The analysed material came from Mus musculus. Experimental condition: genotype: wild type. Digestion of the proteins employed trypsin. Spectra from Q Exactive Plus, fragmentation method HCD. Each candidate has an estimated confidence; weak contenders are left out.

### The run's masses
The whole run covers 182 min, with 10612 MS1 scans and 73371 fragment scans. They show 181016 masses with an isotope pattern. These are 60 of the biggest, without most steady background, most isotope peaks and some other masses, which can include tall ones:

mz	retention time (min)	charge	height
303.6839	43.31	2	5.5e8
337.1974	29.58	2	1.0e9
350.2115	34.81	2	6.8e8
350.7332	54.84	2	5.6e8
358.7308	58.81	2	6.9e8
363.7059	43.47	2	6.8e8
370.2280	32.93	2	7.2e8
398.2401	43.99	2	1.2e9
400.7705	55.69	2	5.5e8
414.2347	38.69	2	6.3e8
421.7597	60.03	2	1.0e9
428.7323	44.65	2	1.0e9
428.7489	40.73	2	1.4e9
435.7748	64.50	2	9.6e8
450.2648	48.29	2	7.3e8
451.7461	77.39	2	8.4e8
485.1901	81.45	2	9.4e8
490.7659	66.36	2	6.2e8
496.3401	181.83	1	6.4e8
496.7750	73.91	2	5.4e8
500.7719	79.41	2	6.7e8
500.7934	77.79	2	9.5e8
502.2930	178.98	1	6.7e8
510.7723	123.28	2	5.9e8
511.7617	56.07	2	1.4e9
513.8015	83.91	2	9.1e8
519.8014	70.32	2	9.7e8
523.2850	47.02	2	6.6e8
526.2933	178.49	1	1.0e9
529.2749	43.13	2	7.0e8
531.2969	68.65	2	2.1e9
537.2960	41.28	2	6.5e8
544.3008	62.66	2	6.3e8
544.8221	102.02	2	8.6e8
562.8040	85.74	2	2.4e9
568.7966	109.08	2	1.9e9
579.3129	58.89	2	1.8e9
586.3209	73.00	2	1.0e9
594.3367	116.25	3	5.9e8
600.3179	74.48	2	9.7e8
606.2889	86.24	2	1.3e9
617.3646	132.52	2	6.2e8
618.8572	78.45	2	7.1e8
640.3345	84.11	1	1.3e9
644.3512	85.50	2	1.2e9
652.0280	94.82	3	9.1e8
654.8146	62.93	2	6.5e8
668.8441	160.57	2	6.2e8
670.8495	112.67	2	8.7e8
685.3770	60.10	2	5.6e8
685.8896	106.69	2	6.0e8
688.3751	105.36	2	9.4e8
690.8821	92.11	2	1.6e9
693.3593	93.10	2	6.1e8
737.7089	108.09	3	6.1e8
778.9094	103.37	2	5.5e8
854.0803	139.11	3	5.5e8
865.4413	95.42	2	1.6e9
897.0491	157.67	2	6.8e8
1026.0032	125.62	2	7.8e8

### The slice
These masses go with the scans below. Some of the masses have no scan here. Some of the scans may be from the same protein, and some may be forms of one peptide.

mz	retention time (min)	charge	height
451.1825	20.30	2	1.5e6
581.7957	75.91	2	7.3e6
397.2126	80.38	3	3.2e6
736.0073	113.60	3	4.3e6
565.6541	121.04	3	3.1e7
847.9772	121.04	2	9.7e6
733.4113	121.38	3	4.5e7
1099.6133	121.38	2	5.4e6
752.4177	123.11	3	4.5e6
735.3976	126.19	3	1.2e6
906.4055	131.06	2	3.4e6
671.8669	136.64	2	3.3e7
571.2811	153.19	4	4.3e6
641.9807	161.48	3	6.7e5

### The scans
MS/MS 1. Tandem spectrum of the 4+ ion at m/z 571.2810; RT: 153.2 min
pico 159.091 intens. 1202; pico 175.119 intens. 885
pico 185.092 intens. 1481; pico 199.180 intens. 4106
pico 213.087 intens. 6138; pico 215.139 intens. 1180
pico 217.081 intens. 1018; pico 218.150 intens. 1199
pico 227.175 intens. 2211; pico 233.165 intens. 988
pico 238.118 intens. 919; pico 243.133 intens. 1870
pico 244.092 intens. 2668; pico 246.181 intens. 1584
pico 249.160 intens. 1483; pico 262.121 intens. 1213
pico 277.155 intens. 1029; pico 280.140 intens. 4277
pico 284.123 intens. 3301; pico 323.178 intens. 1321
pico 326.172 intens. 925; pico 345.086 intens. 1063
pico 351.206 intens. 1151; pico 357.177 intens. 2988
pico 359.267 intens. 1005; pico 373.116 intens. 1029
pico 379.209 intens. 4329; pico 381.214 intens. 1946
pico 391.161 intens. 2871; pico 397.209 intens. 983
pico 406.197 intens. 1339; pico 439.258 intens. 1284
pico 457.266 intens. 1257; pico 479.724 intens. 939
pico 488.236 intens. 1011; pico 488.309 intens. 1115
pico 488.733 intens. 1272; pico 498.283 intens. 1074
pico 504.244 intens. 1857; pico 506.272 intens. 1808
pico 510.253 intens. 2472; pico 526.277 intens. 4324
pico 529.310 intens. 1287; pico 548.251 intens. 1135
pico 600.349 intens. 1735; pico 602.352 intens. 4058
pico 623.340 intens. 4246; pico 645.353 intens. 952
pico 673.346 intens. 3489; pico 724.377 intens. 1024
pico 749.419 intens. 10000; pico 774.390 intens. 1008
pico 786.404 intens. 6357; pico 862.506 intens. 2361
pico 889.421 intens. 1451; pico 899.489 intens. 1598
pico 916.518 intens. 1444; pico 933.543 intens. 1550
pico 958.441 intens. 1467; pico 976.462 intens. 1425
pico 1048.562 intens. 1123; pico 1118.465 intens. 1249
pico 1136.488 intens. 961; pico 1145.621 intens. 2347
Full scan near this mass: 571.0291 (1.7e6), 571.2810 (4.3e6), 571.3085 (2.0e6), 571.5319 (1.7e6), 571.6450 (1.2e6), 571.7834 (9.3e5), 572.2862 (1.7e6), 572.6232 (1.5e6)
Call: AAHVFFTDSC(cam)PDALFNELVK selected as M+1, probability 99%
Peak annotations:
- y2+, 246.181
- y3+, 359.267
- y4+, 488.309
- y5+, 602.352
- y6+, 749.419
- y7+, 862.506
- y8+, 933.543
- y9+, 1048.562
- y10+, 1145.621
- b3+, 280.140
- b4+, 379.209
- b5+, 526.277
- b6+, 673.346
- b7+, 774.390
- b8+, 889.421
- b9+, 976.462
- b9++, 488.733
- b10+, 1136.488
- y8-NH3+, 916.518
- b9-H2O+, 958.441
- b9-H2O++, 479.724
- b10-H2O+, 1118.465
- a5+, 498.283
- a6+, 645.353
- int PD-CO, 185.092
- int PD, 213.087
- int EL-CO, 215.139
- int TD, 217.081
- int EL, 243.133
- int NE, 244.092
- int FN, 262.121
- int PDA, 284.123
- int NEL, 357.177
- int C(cam)PD, 373.116
- int FNE, 391.161
- int PDAL, 397.209
- int LFNE, 504.244

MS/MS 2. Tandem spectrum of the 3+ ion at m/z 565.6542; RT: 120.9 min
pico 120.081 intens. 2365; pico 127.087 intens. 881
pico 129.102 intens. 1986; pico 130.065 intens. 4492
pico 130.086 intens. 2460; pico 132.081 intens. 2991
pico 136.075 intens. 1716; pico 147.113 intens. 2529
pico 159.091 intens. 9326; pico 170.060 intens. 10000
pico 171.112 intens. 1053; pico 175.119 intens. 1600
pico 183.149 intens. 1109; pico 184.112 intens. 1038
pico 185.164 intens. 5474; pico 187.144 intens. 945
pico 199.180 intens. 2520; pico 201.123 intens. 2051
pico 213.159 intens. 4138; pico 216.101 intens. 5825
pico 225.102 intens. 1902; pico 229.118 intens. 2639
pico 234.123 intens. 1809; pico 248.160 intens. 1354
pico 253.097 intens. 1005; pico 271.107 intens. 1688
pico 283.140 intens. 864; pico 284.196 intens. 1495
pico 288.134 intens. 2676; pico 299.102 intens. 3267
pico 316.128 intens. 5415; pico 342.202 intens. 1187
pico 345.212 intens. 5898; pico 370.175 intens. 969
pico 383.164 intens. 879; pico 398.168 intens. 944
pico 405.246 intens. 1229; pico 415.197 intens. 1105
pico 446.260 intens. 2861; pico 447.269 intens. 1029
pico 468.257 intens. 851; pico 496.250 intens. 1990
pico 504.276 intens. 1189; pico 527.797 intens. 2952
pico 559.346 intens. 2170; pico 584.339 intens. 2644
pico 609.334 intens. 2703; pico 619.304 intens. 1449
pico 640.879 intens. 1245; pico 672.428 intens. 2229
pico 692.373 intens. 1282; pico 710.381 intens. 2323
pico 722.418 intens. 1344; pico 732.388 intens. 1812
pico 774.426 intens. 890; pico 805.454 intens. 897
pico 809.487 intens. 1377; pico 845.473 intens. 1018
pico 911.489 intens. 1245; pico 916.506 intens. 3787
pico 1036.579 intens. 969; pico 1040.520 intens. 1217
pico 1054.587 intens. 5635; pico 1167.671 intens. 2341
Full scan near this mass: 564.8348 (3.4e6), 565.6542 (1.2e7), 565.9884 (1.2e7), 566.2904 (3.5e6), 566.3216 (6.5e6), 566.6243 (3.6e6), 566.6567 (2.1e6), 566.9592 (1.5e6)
Call: WEVLIGSTHILTPTK, probability 99%
Peak annotations:
- y1+, 147.113
- y2+, 248.160
- y3+, 345.212
- y4+, 446.260
- y5+, 559.346
- y6+, 672.428
- y7+, 809.487
- y7++, 405.246
- y10+, 1054.587
- y10++, 527.797
- y11+, 1167.671
- y11++, 584.339
- y12++, 640.879
- b2+, 316.128
- b3+, 415.197
- y1-H2O+, 129.102
- y1-NH3+, 130.086
- y10-H2O+, 1036.579
- a2+, 288.134
- int LIG, 284.196
- int EVL, 342.202
- int GSTH, 383.164
- immonium W, 159.091

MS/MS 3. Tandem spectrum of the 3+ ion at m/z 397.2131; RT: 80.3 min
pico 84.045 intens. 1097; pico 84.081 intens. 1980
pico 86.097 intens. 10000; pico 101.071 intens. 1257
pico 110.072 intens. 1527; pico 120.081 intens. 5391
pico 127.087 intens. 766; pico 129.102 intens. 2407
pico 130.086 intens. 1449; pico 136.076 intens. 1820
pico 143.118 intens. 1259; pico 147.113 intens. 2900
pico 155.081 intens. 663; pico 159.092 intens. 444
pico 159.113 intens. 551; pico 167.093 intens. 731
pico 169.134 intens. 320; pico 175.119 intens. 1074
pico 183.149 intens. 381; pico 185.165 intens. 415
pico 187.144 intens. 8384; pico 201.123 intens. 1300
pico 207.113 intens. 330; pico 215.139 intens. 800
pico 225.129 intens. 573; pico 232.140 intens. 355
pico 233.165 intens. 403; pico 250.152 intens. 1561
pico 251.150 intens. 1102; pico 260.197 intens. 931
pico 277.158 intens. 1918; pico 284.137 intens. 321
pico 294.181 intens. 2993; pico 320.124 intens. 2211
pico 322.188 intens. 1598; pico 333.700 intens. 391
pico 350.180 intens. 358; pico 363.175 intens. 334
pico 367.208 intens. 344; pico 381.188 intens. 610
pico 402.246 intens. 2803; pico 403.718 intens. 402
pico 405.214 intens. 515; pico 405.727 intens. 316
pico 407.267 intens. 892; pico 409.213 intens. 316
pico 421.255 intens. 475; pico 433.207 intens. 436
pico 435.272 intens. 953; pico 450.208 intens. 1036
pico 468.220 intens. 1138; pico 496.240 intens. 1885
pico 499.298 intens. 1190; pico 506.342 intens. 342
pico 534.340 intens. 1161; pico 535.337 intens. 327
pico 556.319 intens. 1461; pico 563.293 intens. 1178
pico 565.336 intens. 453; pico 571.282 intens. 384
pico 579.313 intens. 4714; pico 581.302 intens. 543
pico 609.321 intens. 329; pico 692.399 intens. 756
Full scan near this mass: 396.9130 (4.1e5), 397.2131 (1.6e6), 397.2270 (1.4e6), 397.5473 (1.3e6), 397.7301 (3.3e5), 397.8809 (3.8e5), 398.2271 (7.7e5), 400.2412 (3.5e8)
Call: (cam)-SVHSLISDFK, probability 45%; SVH(cam)SLISDFK, probability 30%
Peak annotations (top candidate):
- y1+, 147.113
- y2+, 294.181
- y4+, 496.240
- y5+, 609.321
- b3+, 381.188
- b4+, 468.220
- b5+, 581.302
- y1-H2O+, 129.102
- y1-NH3+, 130.086
- y2-NH3+, 277.158
- b3-H2O+, 363.175
- b4-H2O+, 450.208
- b5-H2O+, 563.293
- immonium K-NH3, 84.081
- immonium L/I, 86.097
- immonium H, 110.072
- immonium F, 120.081

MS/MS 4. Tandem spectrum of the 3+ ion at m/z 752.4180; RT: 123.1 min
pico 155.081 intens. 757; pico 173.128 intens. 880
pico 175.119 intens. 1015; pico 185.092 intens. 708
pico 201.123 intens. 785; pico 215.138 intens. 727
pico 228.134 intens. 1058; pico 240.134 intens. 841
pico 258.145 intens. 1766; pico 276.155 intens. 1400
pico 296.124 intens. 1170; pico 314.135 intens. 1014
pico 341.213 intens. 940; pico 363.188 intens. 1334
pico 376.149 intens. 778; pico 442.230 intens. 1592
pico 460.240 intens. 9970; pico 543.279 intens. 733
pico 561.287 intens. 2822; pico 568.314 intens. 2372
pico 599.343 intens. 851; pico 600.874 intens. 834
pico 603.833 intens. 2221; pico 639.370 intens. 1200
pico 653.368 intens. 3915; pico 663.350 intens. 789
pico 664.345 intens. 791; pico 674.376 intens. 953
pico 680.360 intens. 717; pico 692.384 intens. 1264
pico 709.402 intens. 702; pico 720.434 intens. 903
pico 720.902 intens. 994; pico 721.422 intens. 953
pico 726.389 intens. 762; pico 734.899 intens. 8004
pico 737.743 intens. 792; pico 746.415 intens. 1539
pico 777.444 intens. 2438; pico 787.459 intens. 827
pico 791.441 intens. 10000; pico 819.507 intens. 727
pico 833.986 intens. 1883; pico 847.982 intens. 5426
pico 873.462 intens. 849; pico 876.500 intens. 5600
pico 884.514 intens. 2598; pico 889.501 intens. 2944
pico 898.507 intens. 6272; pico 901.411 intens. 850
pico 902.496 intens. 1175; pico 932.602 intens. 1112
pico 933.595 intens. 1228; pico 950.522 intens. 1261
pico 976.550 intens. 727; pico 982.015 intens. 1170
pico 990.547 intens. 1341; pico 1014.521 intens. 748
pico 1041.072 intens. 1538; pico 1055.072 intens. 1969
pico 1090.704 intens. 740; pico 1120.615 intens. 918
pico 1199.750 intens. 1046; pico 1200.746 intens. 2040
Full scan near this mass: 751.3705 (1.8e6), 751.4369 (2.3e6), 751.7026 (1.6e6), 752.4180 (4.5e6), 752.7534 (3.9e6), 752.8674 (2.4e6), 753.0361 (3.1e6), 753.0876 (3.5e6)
Call: (cam)-RREPLPSLEAVYLITPSEK, probability 35%; RRE(cam)PLPSLEAVYLITPSEK, probability 15%
Peak annotations (top candidate):
- y2+, 276.155
- y3+, 363.188
- y4+, 460.240
- y5+, 561.287
- y6+, 674.376
- y7+, 787.459
- y8+, 950.522
- y10+, 1120.615
- b9++, 568.314
- b10++, 603.833
- b11++, 653.368
- b12++, 734.899
- b13++, 791.441
- b14++, 847.982
- b15++, 898.507
- b17++, 990.547
- b18++, 1055.072
- y2-H2O+, 258.145
- y4-H2O+, 442.230
- y5-H2O+, 543.279
- b5-NH3+, 692.384
- b12-NH3++, 726.389
- b15-H2O++, 889.501
- precursor-H2O+++, 746.415
- int SL-CO, 173.128
- int PS, 185.092
- int SL, 201.123
- int IT, 215.138
- int PSE-H2O, 296.124
- int PSE, 314.135

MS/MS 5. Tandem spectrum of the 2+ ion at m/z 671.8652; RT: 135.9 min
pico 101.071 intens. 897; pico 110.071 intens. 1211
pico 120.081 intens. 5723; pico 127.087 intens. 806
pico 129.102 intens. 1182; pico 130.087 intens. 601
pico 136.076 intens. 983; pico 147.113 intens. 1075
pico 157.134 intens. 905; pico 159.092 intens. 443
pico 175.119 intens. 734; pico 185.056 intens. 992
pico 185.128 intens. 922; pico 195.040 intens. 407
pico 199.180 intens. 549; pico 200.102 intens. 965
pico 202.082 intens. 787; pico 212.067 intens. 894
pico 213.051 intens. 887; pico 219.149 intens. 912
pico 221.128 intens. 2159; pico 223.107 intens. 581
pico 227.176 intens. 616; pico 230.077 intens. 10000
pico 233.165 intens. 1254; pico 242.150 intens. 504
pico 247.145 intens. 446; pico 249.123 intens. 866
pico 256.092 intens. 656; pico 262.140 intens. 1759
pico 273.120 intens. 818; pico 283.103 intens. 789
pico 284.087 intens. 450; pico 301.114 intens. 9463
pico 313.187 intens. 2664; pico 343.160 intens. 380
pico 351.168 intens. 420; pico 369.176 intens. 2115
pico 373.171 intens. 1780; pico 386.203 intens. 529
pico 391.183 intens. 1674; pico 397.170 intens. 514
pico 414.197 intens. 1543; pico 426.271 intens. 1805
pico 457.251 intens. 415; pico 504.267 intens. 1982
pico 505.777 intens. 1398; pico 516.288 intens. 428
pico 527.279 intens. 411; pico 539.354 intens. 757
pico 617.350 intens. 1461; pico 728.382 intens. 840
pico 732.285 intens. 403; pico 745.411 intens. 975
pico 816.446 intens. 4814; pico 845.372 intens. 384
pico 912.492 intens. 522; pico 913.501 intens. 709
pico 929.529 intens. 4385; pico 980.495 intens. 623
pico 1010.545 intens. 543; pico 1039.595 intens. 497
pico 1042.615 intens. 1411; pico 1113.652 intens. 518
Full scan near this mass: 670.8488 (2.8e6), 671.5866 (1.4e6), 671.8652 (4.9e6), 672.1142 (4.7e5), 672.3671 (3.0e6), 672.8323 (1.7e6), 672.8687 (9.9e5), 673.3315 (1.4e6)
Call: DNALLAQLIQ(deam)DK, probability 99%
Peak annotations:
- y1+, 147.113
- y2+, 262.140
- y3+, 391.183
- y4+, 504.267
- y5+, 617.350
- y6+, 745.411
- y7+, 816.446
- y8+, 929.529
- y9+, 1042.615
- y10+, 1113.652
- b2+, 230.077
- b3+, 301.114
- b4+, 414.197
- b5+, 527.279
- y1-H2O+, 129.102
- y1-NH3+, 130.087
- y3-H2O+, 373.171
- y6-NH3+, 728.382
- b2-H2O+, 212.067
- b2-NH3+, 213.051
- b3-H2O+, 283.103
- b3-NH3+, 284.087
- b4-NH3+, 397.170
- a2+, 202.082
- a3+, 273.120
- a4+, 386.203
- int AL-CO, 157.134
- int AL, 185.128
- int LL-CO, 199.180
- int AQ, 200.102
- int LL, 227.176
- int QL, 242.150
- int LAQ, 313.187
- int LLAQ, 426.271
- immonium Q, 101.071

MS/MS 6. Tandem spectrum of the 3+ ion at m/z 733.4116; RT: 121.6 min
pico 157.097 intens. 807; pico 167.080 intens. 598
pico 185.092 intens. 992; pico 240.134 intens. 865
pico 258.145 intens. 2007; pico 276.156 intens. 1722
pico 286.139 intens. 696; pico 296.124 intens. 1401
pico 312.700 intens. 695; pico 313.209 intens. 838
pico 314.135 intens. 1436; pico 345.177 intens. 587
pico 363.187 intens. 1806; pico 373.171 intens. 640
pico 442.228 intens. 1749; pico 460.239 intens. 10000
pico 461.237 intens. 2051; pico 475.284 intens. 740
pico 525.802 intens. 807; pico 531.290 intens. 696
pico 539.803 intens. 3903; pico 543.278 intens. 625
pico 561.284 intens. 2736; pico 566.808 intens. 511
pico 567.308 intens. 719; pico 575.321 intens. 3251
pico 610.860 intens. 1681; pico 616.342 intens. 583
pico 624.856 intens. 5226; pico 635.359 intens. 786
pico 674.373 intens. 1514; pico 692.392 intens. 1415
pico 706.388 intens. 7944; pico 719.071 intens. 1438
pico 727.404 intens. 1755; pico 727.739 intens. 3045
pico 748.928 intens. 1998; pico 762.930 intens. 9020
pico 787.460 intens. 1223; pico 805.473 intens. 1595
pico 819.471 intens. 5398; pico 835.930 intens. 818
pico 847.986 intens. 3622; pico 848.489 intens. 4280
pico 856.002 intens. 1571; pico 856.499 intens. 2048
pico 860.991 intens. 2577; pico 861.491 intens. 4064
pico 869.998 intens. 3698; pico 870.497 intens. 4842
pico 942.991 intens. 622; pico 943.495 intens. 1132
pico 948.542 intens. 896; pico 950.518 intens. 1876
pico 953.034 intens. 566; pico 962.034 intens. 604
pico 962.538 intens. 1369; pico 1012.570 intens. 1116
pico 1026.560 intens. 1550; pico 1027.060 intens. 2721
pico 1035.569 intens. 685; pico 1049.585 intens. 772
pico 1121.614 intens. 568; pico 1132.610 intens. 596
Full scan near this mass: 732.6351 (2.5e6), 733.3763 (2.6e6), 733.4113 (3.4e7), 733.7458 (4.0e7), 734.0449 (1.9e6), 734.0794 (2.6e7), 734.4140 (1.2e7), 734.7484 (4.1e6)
Call: RREPLPSLEAVYLITPSEK, probability 99%
Peak annotations:
- y2+, 276.156
- y3+, 363.187
- y4+, 460.239
- y5+, 561.284
- y6+, 674.373
- y7+, 787.460
- y8+, 950.518
- y9+, 1049.585
- b2+, 313.209
- b8++, 475.284
- b9++, 539.803
- b10++, 575.321
- b11++, 624.856
- b12++, 706.388
- b13++, 762.930
- b14++, 819.471
- b15++, 869.998
- b17++, 962.034
- b18++, 1026.560
- y2-H2O+, 258.145
- y3-H2O+, 345.177
- y4-H2O+, 442.228
- y5-H2O+, 543.278
- b5-NH3+, 635.359
- b9-NH3++, 531.290
- b10-NH3+, 1132.610
- b10-NH3++, 566.808
- b11-NH3++, 616.342
- b15-H2O++, 860.991
- b17-H2O++, 953.034
- precursor-H2O+++, 727.404
- precursor-NH3+++, 727.739
- int PS-CO, 157.097
- int PS-H2O, 167.080
- int PS, 185.092
- int TPS, 286.139
- int PSE-H2O, 296.124
- int PSE, 314.135
- b10-NH3++ isotope, 567.308
- b15-H2O++ isotope, 861.491
- b15++ isotope, 870.497
- b17++ isotope, 962.538
- b18++ isotope, 1027.060

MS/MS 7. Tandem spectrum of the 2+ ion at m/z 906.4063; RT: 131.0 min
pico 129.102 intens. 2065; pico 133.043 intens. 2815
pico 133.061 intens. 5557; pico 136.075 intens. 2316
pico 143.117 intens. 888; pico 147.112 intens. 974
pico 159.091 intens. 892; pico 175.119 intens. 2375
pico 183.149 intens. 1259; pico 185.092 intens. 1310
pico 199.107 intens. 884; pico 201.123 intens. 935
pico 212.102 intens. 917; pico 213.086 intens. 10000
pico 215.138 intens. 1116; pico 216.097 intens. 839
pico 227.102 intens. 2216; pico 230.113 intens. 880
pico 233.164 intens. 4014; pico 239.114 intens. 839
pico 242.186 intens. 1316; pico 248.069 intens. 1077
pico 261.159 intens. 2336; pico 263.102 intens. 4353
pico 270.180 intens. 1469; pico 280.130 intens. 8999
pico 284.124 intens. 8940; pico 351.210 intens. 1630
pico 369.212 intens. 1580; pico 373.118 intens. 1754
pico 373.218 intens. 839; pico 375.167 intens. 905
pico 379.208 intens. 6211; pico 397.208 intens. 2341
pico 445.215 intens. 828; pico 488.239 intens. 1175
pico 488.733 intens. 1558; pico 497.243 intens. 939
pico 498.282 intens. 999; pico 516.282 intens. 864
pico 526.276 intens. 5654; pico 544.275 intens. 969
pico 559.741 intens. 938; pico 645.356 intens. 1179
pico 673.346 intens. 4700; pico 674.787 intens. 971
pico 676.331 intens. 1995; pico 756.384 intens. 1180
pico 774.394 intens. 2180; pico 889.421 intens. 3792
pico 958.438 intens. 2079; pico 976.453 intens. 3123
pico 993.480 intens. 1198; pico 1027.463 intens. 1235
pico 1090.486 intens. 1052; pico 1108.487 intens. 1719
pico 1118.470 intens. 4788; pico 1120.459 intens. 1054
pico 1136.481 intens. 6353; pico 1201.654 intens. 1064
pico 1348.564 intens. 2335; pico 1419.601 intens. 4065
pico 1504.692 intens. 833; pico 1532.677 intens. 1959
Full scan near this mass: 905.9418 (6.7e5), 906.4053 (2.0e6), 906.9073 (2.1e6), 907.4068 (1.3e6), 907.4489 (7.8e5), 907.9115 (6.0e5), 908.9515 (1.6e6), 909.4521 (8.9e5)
Call: AAHVFFTDSC(cam)PDALFN, probability 98%
Peak annotations:
- y1+, 133.061
- y2+, 280.130
- y6+, 676.331
- b4+, 379.208
- b5+, 526.276
- b6+, 673.346
- b7+, 774.394
- b8+, 889.421
- b8++, 445.215
- b9+, 976.453
- b9++, 488.733
- b10+, 1136.481
- b12+, 1348.564
- b12++, 674.787
- b13+, 1419.601
- b14+, 1532.677
- y2-NH3+, 263.102
- b7-H2O+, 756.384
- b9-H2O+, 958.438
- b10-H2O+, 1118.470
- b10-H2O++, 559.741
- a5+, 498.282
- a6+, 645.356
- a10+, 1108.487
- a14+, 1504.692
- int PD-CO, 185.092
- int PD, 213.086
- int LF-CO, 233.164
- int SC(cam), 248.069
- int LF, 261.159
- int PDA, 284.124
- int C(cam)PD, 373.118
- int PDAL, 397.208
- int PDALF, 544.275
- immonium C(cam), 133.043

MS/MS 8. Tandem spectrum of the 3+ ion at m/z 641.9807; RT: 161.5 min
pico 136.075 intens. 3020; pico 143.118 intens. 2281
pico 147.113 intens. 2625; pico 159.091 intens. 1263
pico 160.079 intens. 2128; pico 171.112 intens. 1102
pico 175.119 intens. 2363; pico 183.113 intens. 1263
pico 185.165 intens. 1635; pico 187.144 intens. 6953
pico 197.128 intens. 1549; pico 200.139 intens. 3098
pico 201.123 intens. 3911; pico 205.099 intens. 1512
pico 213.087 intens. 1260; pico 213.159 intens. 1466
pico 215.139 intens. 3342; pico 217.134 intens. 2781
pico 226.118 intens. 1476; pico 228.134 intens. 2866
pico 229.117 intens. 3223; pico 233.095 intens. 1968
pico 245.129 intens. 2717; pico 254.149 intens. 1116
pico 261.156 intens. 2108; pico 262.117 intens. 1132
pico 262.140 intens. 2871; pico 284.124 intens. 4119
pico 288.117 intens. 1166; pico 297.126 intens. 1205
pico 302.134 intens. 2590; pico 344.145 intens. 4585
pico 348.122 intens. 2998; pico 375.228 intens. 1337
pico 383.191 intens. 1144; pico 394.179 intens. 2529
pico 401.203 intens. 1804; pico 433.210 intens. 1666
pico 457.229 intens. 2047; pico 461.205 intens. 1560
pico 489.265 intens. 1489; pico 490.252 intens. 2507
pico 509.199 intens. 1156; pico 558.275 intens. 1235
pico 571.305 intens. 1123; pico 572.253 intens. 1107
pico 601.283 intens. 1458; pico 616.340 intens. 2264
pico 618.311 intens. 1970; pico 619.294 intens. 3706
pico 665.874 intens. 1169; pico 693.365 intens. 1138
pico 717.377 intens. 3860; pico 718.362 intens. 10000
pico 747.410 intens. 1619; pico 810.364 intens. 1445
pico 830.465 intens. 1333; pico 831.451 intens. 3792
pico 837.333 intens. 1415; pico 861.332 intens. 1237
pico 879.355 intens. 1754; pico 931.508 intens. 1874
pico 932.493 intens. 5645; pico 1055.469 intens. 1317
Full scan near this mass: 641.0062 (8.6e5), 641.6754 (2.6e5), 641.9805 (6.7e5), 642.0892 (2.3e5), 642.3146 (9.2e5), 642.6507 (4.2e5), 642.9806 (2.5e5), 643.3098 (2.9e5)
Call: MTDIMTEGITIVEDIN(deam)K, probability 98%
Peak annotations:
- y1+, 147.113
- y2+, 262.140
- y3+, 375.228
- y4+, 490.252
- y5+, 619.294
- y6+, 718.362
- y7+, 831.451
- y8+, 932.493
- b2+, 233.095
- b3+, 348.122
- b4+, 461.205
- b8+, 879.355
- y5-H2O+, 601.283
- a2+, 205.099
- a4+, 433.210
- int TEG, 288.117
- int VED, 344.145
- int TEGI, 401.203
- int IVED, 457.229

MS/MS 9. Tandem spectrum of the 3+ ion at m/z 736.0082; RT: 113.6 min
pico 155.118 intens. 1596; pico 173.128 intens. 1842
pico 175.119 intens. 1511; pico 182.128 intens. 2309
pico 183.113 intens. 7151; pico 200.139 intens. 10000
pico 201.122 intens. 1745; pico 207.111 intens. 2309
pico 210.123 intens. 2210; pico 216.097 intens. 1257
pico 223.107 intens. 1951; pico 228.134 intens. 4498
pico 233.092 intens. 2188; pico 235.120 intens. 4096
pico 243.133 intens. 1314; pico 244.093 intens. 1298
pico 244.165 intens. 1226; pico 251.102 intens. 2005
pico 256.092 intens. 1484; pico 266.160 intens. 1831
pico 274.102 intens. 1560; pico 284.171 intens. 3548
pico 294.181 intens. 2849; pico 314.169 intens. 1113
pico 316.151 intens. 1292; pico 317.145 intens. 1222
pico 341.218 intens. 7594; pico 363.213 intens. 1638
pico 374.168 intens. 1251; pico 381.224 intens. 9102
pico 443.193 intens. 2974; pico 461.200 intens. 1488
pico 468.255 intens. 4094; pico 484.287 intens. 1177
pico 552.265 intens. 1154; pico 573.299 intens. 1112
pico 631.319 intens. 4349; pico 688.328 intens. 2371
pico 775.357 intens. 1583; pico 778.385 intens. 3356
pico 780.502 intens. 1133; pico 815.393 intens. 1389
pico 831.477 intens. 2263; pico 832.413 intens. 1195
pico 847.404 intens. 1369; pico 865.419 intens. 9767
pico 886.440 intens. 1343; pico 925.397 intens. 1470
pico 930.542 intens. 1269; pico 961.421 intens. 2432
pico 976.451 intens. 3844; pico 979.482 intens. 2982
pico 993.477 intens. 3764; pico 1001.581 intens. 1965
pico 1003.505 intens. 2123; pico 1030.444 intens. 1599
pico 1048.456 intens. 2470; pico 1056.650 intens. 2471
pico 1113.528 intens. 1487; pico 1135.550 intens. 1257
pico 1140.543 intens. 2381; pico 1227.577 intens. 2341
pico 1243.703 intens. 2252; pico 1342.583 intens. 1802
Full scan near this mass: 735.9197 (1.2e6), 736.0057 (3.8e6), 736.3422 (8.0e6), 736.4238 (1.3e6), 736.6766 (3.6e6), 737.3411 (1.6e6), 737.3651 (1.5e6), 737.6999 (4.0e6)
Call: QVYSLDSADSFQSFYSPHK, probability 99%
Peak annotations:
- y2+, 284.171
- y3+, 381.224
- y4+, 468.255
- y5+, 631.319
- y6+, 778.385
- y7+, 865.419
- y8+, 993.477
- y9+, 1140.543
- y10+, 1227.577
- b2+, 228.134
- b18++, 1030.444
- y2-H2O+, 266.160
- y3-H2O+, 363.213
- y7-H2O+, 847.404
- y8-NH3+, 976.451
- b2-H2O+, 210.123
- b3-NH3+, 374.168
- b4-NH3+, 461.200
- b5-H2O+, 573.299
- b6-H2O+, 688.328
- b7-H2O+, 775.357
- b9-H2O+, 961.421
- b10-H2O+, 1048.456
- a2+, 200.139
- int SL-CO, 173.128
- int SL-H2O, 183.113
- int SL, 201.122
- int QS, 216.097
- int YS-CO, 223.107
- int YS-H2O, 233.092
- int PH, 235.120
- int YS, 251.102
- int DSA-H2O, 256.092
- int DSA, 274.102
- int SLD, 316.151

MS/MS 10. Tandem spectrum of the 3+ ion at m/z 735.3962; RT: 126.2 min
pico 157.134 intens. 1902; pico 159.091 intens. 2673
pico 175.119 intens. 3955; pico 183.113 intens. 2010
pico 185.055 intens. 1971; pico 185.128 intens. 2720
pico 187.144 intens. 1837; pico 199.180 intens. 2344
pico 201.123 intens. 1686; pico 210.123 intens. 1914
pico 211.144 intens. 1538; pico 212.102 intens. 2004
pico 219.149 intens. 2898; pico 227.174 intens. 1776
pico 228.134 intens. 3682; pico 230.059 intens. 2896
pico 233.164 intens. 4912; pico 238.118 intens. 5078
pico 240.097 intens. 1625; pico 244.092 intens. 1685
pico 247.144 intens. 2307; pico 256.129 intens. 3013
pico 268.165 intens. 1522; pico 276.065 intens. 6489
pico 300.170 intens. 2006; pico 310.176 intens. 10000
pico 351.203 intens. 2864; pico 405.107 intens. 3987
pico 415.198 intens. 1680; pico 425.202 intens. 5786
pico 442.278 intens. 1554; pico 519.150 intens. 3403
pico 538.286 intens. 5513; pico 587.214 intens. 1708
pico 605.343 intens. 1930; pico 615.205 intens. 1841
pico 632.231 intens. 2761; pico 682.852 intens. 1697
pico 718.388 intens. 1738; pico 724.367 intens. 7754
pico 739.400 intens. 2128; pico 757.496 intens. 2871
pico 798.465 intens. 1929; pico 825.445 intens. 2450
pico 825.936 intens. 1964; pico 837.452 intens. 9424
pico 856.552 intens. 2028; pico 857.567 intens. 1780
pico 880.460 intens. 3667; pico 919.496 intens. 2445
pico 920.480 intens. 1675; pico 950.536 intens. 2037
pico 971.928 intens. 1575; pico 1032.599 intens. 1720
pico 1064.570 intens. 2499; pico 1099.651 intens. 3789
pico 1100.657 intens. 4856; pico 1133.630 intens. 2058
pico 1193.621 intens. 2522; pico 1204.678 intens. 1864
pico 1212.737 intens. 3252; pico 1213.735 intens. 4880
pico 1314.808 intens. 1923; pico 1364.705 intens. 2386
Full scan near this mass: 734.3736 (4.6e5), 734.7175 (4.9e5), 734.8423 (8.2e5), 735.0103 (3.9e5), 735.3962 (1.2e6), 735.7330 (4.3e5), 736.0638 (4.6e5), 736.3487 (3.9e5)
Call: LAEQIATLC(cam)ATLK(cam)EYPAVR, probability 60%; LAEQIATLC(cam)ATLKE(cam)YPAVR, probability 10%
Peak annotations (top candidate):
- y1+, 175.119
- y4+, 442.278
- y5+, 605.343
- y7+, 919.496
- y8+, 1032.599
- y9+, 1133.630
- y10+, 1204.678
- y11+, 1364.705
- y11++, 682.852
- y12++, 739.400
- y14++, 825.445
- b2+, 185.128
- b4-NH3+, 425.202
- b5-NH3+, 538.286
- a2+, 157.134
- int PAV, 268.165

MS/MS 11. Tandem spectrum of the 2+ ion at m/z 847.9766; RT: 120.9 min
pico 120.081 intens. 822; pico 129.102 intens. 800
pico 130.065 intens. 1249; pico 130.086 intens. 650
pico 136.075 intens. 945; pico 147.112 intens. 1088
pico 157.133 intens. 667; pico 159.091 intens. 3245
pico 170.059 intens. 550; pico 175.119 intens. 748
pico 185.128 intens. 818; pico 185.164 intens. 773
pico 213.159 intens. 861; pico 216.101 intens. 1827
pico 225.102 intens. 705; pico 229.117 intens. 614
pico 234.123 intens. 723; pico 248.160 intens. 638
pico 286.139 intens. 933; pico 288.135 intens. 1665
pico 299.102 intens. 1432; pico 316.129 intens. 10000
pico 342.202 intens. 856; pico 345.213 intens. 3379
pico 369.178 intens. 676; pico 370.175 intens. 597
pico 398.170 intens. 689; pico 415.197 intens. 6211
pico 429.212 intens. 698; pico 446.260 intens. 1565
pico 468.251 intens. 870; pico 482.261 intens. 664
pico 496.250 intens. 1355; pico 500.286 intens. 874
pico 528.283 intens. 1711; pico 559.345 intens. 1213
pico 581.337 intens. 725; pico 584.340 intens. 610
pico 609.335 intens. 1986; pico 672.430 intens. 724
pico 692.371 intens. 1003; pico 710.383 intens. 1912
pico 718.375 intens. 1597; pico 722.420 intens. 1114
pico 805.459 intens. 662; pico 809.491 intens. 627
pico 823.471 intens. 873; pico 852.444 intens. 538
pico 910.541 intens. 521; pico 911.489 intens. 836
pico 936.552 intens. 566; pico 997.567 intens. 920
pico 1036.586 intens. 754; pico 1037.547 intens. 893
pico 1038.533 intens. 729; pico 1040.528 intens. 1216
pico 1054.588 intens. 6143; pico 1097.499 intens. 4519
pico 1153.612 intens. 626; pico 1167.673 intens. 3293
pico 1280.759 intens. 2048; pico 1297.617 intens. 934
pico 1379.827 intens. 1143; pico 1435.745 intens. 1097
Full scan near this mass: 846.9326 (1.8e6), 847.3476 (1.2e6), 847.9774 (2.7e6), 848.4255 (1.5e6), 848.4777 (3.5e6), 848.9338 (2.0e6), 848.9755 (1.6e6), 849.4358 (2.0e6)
Same neutral mass as scan 2, in a different charge state and at about the same time. The peaks in common include scan 2's y3+, y4+, y5+, y6+, y7+, y10+, y11+ and y11++.
Call: WEVLIGSTHILTPTK, probability 99%
Peak annotations:
- y1+, 147.112
- y2+, 248.160
- y3+, 345.213
- y4+, 446.260
- y5+, 559.345
- y6+, 672.430
- y7+, 809.491
- y8+, 910.541
- y9+, 997.567
- y10+, 1054.588
- y11+, 1167.673
- y11++, 584.340
- y12+, 1280.759
- y13+, 1379.827
- b2+, 316.129
- b3+, 415.197
- b4+, 528.283
- y1-H2O+, 129.102
- y1-NH3+, 130.086
- y10-H2O+, 1036.586
- a2+, 288.135
- a4+, 500.286
- int VL-CO, 185.164
- int VL, 213.159
- int EV, 229.117
- int EVL, 342.202
- immonium W, 159.091

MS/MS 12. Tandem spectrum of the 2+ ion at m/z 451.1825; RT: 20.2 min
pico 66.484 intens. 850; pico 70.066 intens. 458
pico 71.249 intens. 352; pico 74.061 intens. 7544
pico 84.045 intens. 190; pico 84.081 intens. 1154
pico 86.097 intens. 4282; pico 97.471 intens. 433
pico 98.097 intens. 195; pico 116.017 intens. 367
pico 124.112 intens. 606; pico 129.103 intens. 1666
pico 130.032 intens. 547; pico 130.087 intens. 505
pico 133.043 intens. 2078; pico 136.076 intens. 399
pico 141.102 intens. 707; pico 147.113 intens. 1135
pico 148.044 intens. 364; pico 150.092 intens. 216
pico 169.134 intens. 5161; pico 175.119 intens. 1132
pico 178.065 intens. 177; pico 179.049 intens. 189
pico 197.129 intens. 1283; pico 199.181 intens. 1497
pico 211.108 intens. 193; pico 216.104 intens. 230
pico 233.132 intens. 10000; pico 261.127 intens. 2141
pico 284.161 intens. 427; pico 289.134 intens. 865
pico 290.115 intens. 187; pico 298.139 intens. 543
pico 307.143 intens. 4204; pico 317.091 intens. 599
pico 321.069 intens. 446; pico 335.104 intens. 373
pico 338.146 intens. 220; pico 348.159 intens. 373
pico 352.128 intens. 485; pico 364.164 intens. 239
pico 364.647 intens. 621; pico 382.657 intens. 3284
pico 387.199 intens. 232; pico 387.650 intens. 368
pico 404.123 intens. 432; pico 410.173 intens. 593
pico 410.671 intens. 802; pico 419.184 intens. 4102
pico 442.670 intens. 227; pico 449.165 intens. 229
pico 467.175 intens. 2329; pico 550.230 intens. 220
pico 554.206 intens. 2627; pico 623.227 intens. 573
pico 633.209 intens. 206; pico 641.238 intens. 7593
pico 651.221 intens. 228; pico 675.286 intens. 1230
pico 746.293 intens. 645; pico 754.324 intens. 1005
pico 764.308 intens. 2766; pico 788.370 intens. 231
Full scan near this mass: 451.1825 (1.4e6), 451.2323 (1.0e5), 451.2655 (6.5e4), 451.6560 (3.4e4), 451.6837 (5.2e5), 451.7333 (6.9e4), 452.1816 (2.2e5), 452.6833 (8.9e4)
Call: M(ox)LSSC(cam)C(cam)K, probability 99%
Peak annotations:
- y1+, 147.113
- y2+, 307.143
- y3+, 467.175
- y4+, 554.206
- y5+, 641.238
- y6+, 754.324
- b2+, 261.127
- b3+, 348.159
- y1-H2O+, 129.103
- y1-NH3+, 130.087
- y2-H2O+, 289.134
- y2-NH3+, 290.115
- y3-H2O+, 449.165
- y5-H2O+, 623.227
- b2-CH4SO+, 197.129
- b3-CH4SO+, 284.161
- a2+, 233.132
- precursor-CH4SO++, 419.184
- precursor-NH3++, 442.670
- int SSC(cam)-H2O, 317.091
- int C(cam)C(cam), 321.069
- int SSC(cam), 335.104
- immonium K-NH3, 84.081
- immonium L/I, 86.097
- immonium C(cam), 133.043

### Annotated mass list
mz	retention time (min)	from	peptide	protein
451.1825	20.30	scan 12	M(ox)LSSC(cam)C(cam)K	Stxbp1
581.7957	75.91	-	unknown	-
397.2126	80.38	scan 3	(cam)-SVHSLISDFK (only a guess)	Stxbp1, if the peptide is right
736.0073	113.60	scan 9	QVYSLDSADSFQSFYSPHK	Stxbp1
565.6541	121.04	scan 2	WEVLIGSTHILTPTK	a variant or close relative of Stxbp1
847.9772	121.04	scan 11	WEVLIGSTHILTPTK	a variant or close relative of Stxbp1
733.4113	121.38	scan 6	RREPLPSLEAVYLITPSEK	Stxbp1
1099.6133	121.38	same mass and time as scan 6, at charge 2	RREPLPSLEAVYLITPSEK	Stxbp1
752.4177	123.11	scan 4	(cam)-RREPLPSLEAVYLITPSEK (only a guess)	Stxbp1, if the peptide is right
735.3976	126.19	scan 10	LAEQIATLC(cam)ATLK(cam)EYPAVR (uncertain)	Stxbp1, if the peptide is right
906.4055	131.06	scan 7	AAHVFFTDSC(cam)PDALFN	Stxbp1
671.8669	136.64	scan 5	DNALLAQLIQ(deam)DK	Stxbp1
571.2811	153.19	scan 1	AAHVFFTDSC(cam)PDALFNELVK selected as M+1	Stxbp1
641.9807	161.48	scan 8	MTDIMTEGITIVEDIN(deam)K	Stxbp1

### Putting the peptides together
- Scans 1, 2, 5, 6, 7, 8, 9, 11 and 12: 8 peptides of Syntaxin-binding protein 1 (Stxbp1, O08599) or of its close relatives. Scans 3, 4 and 10 may belong here too.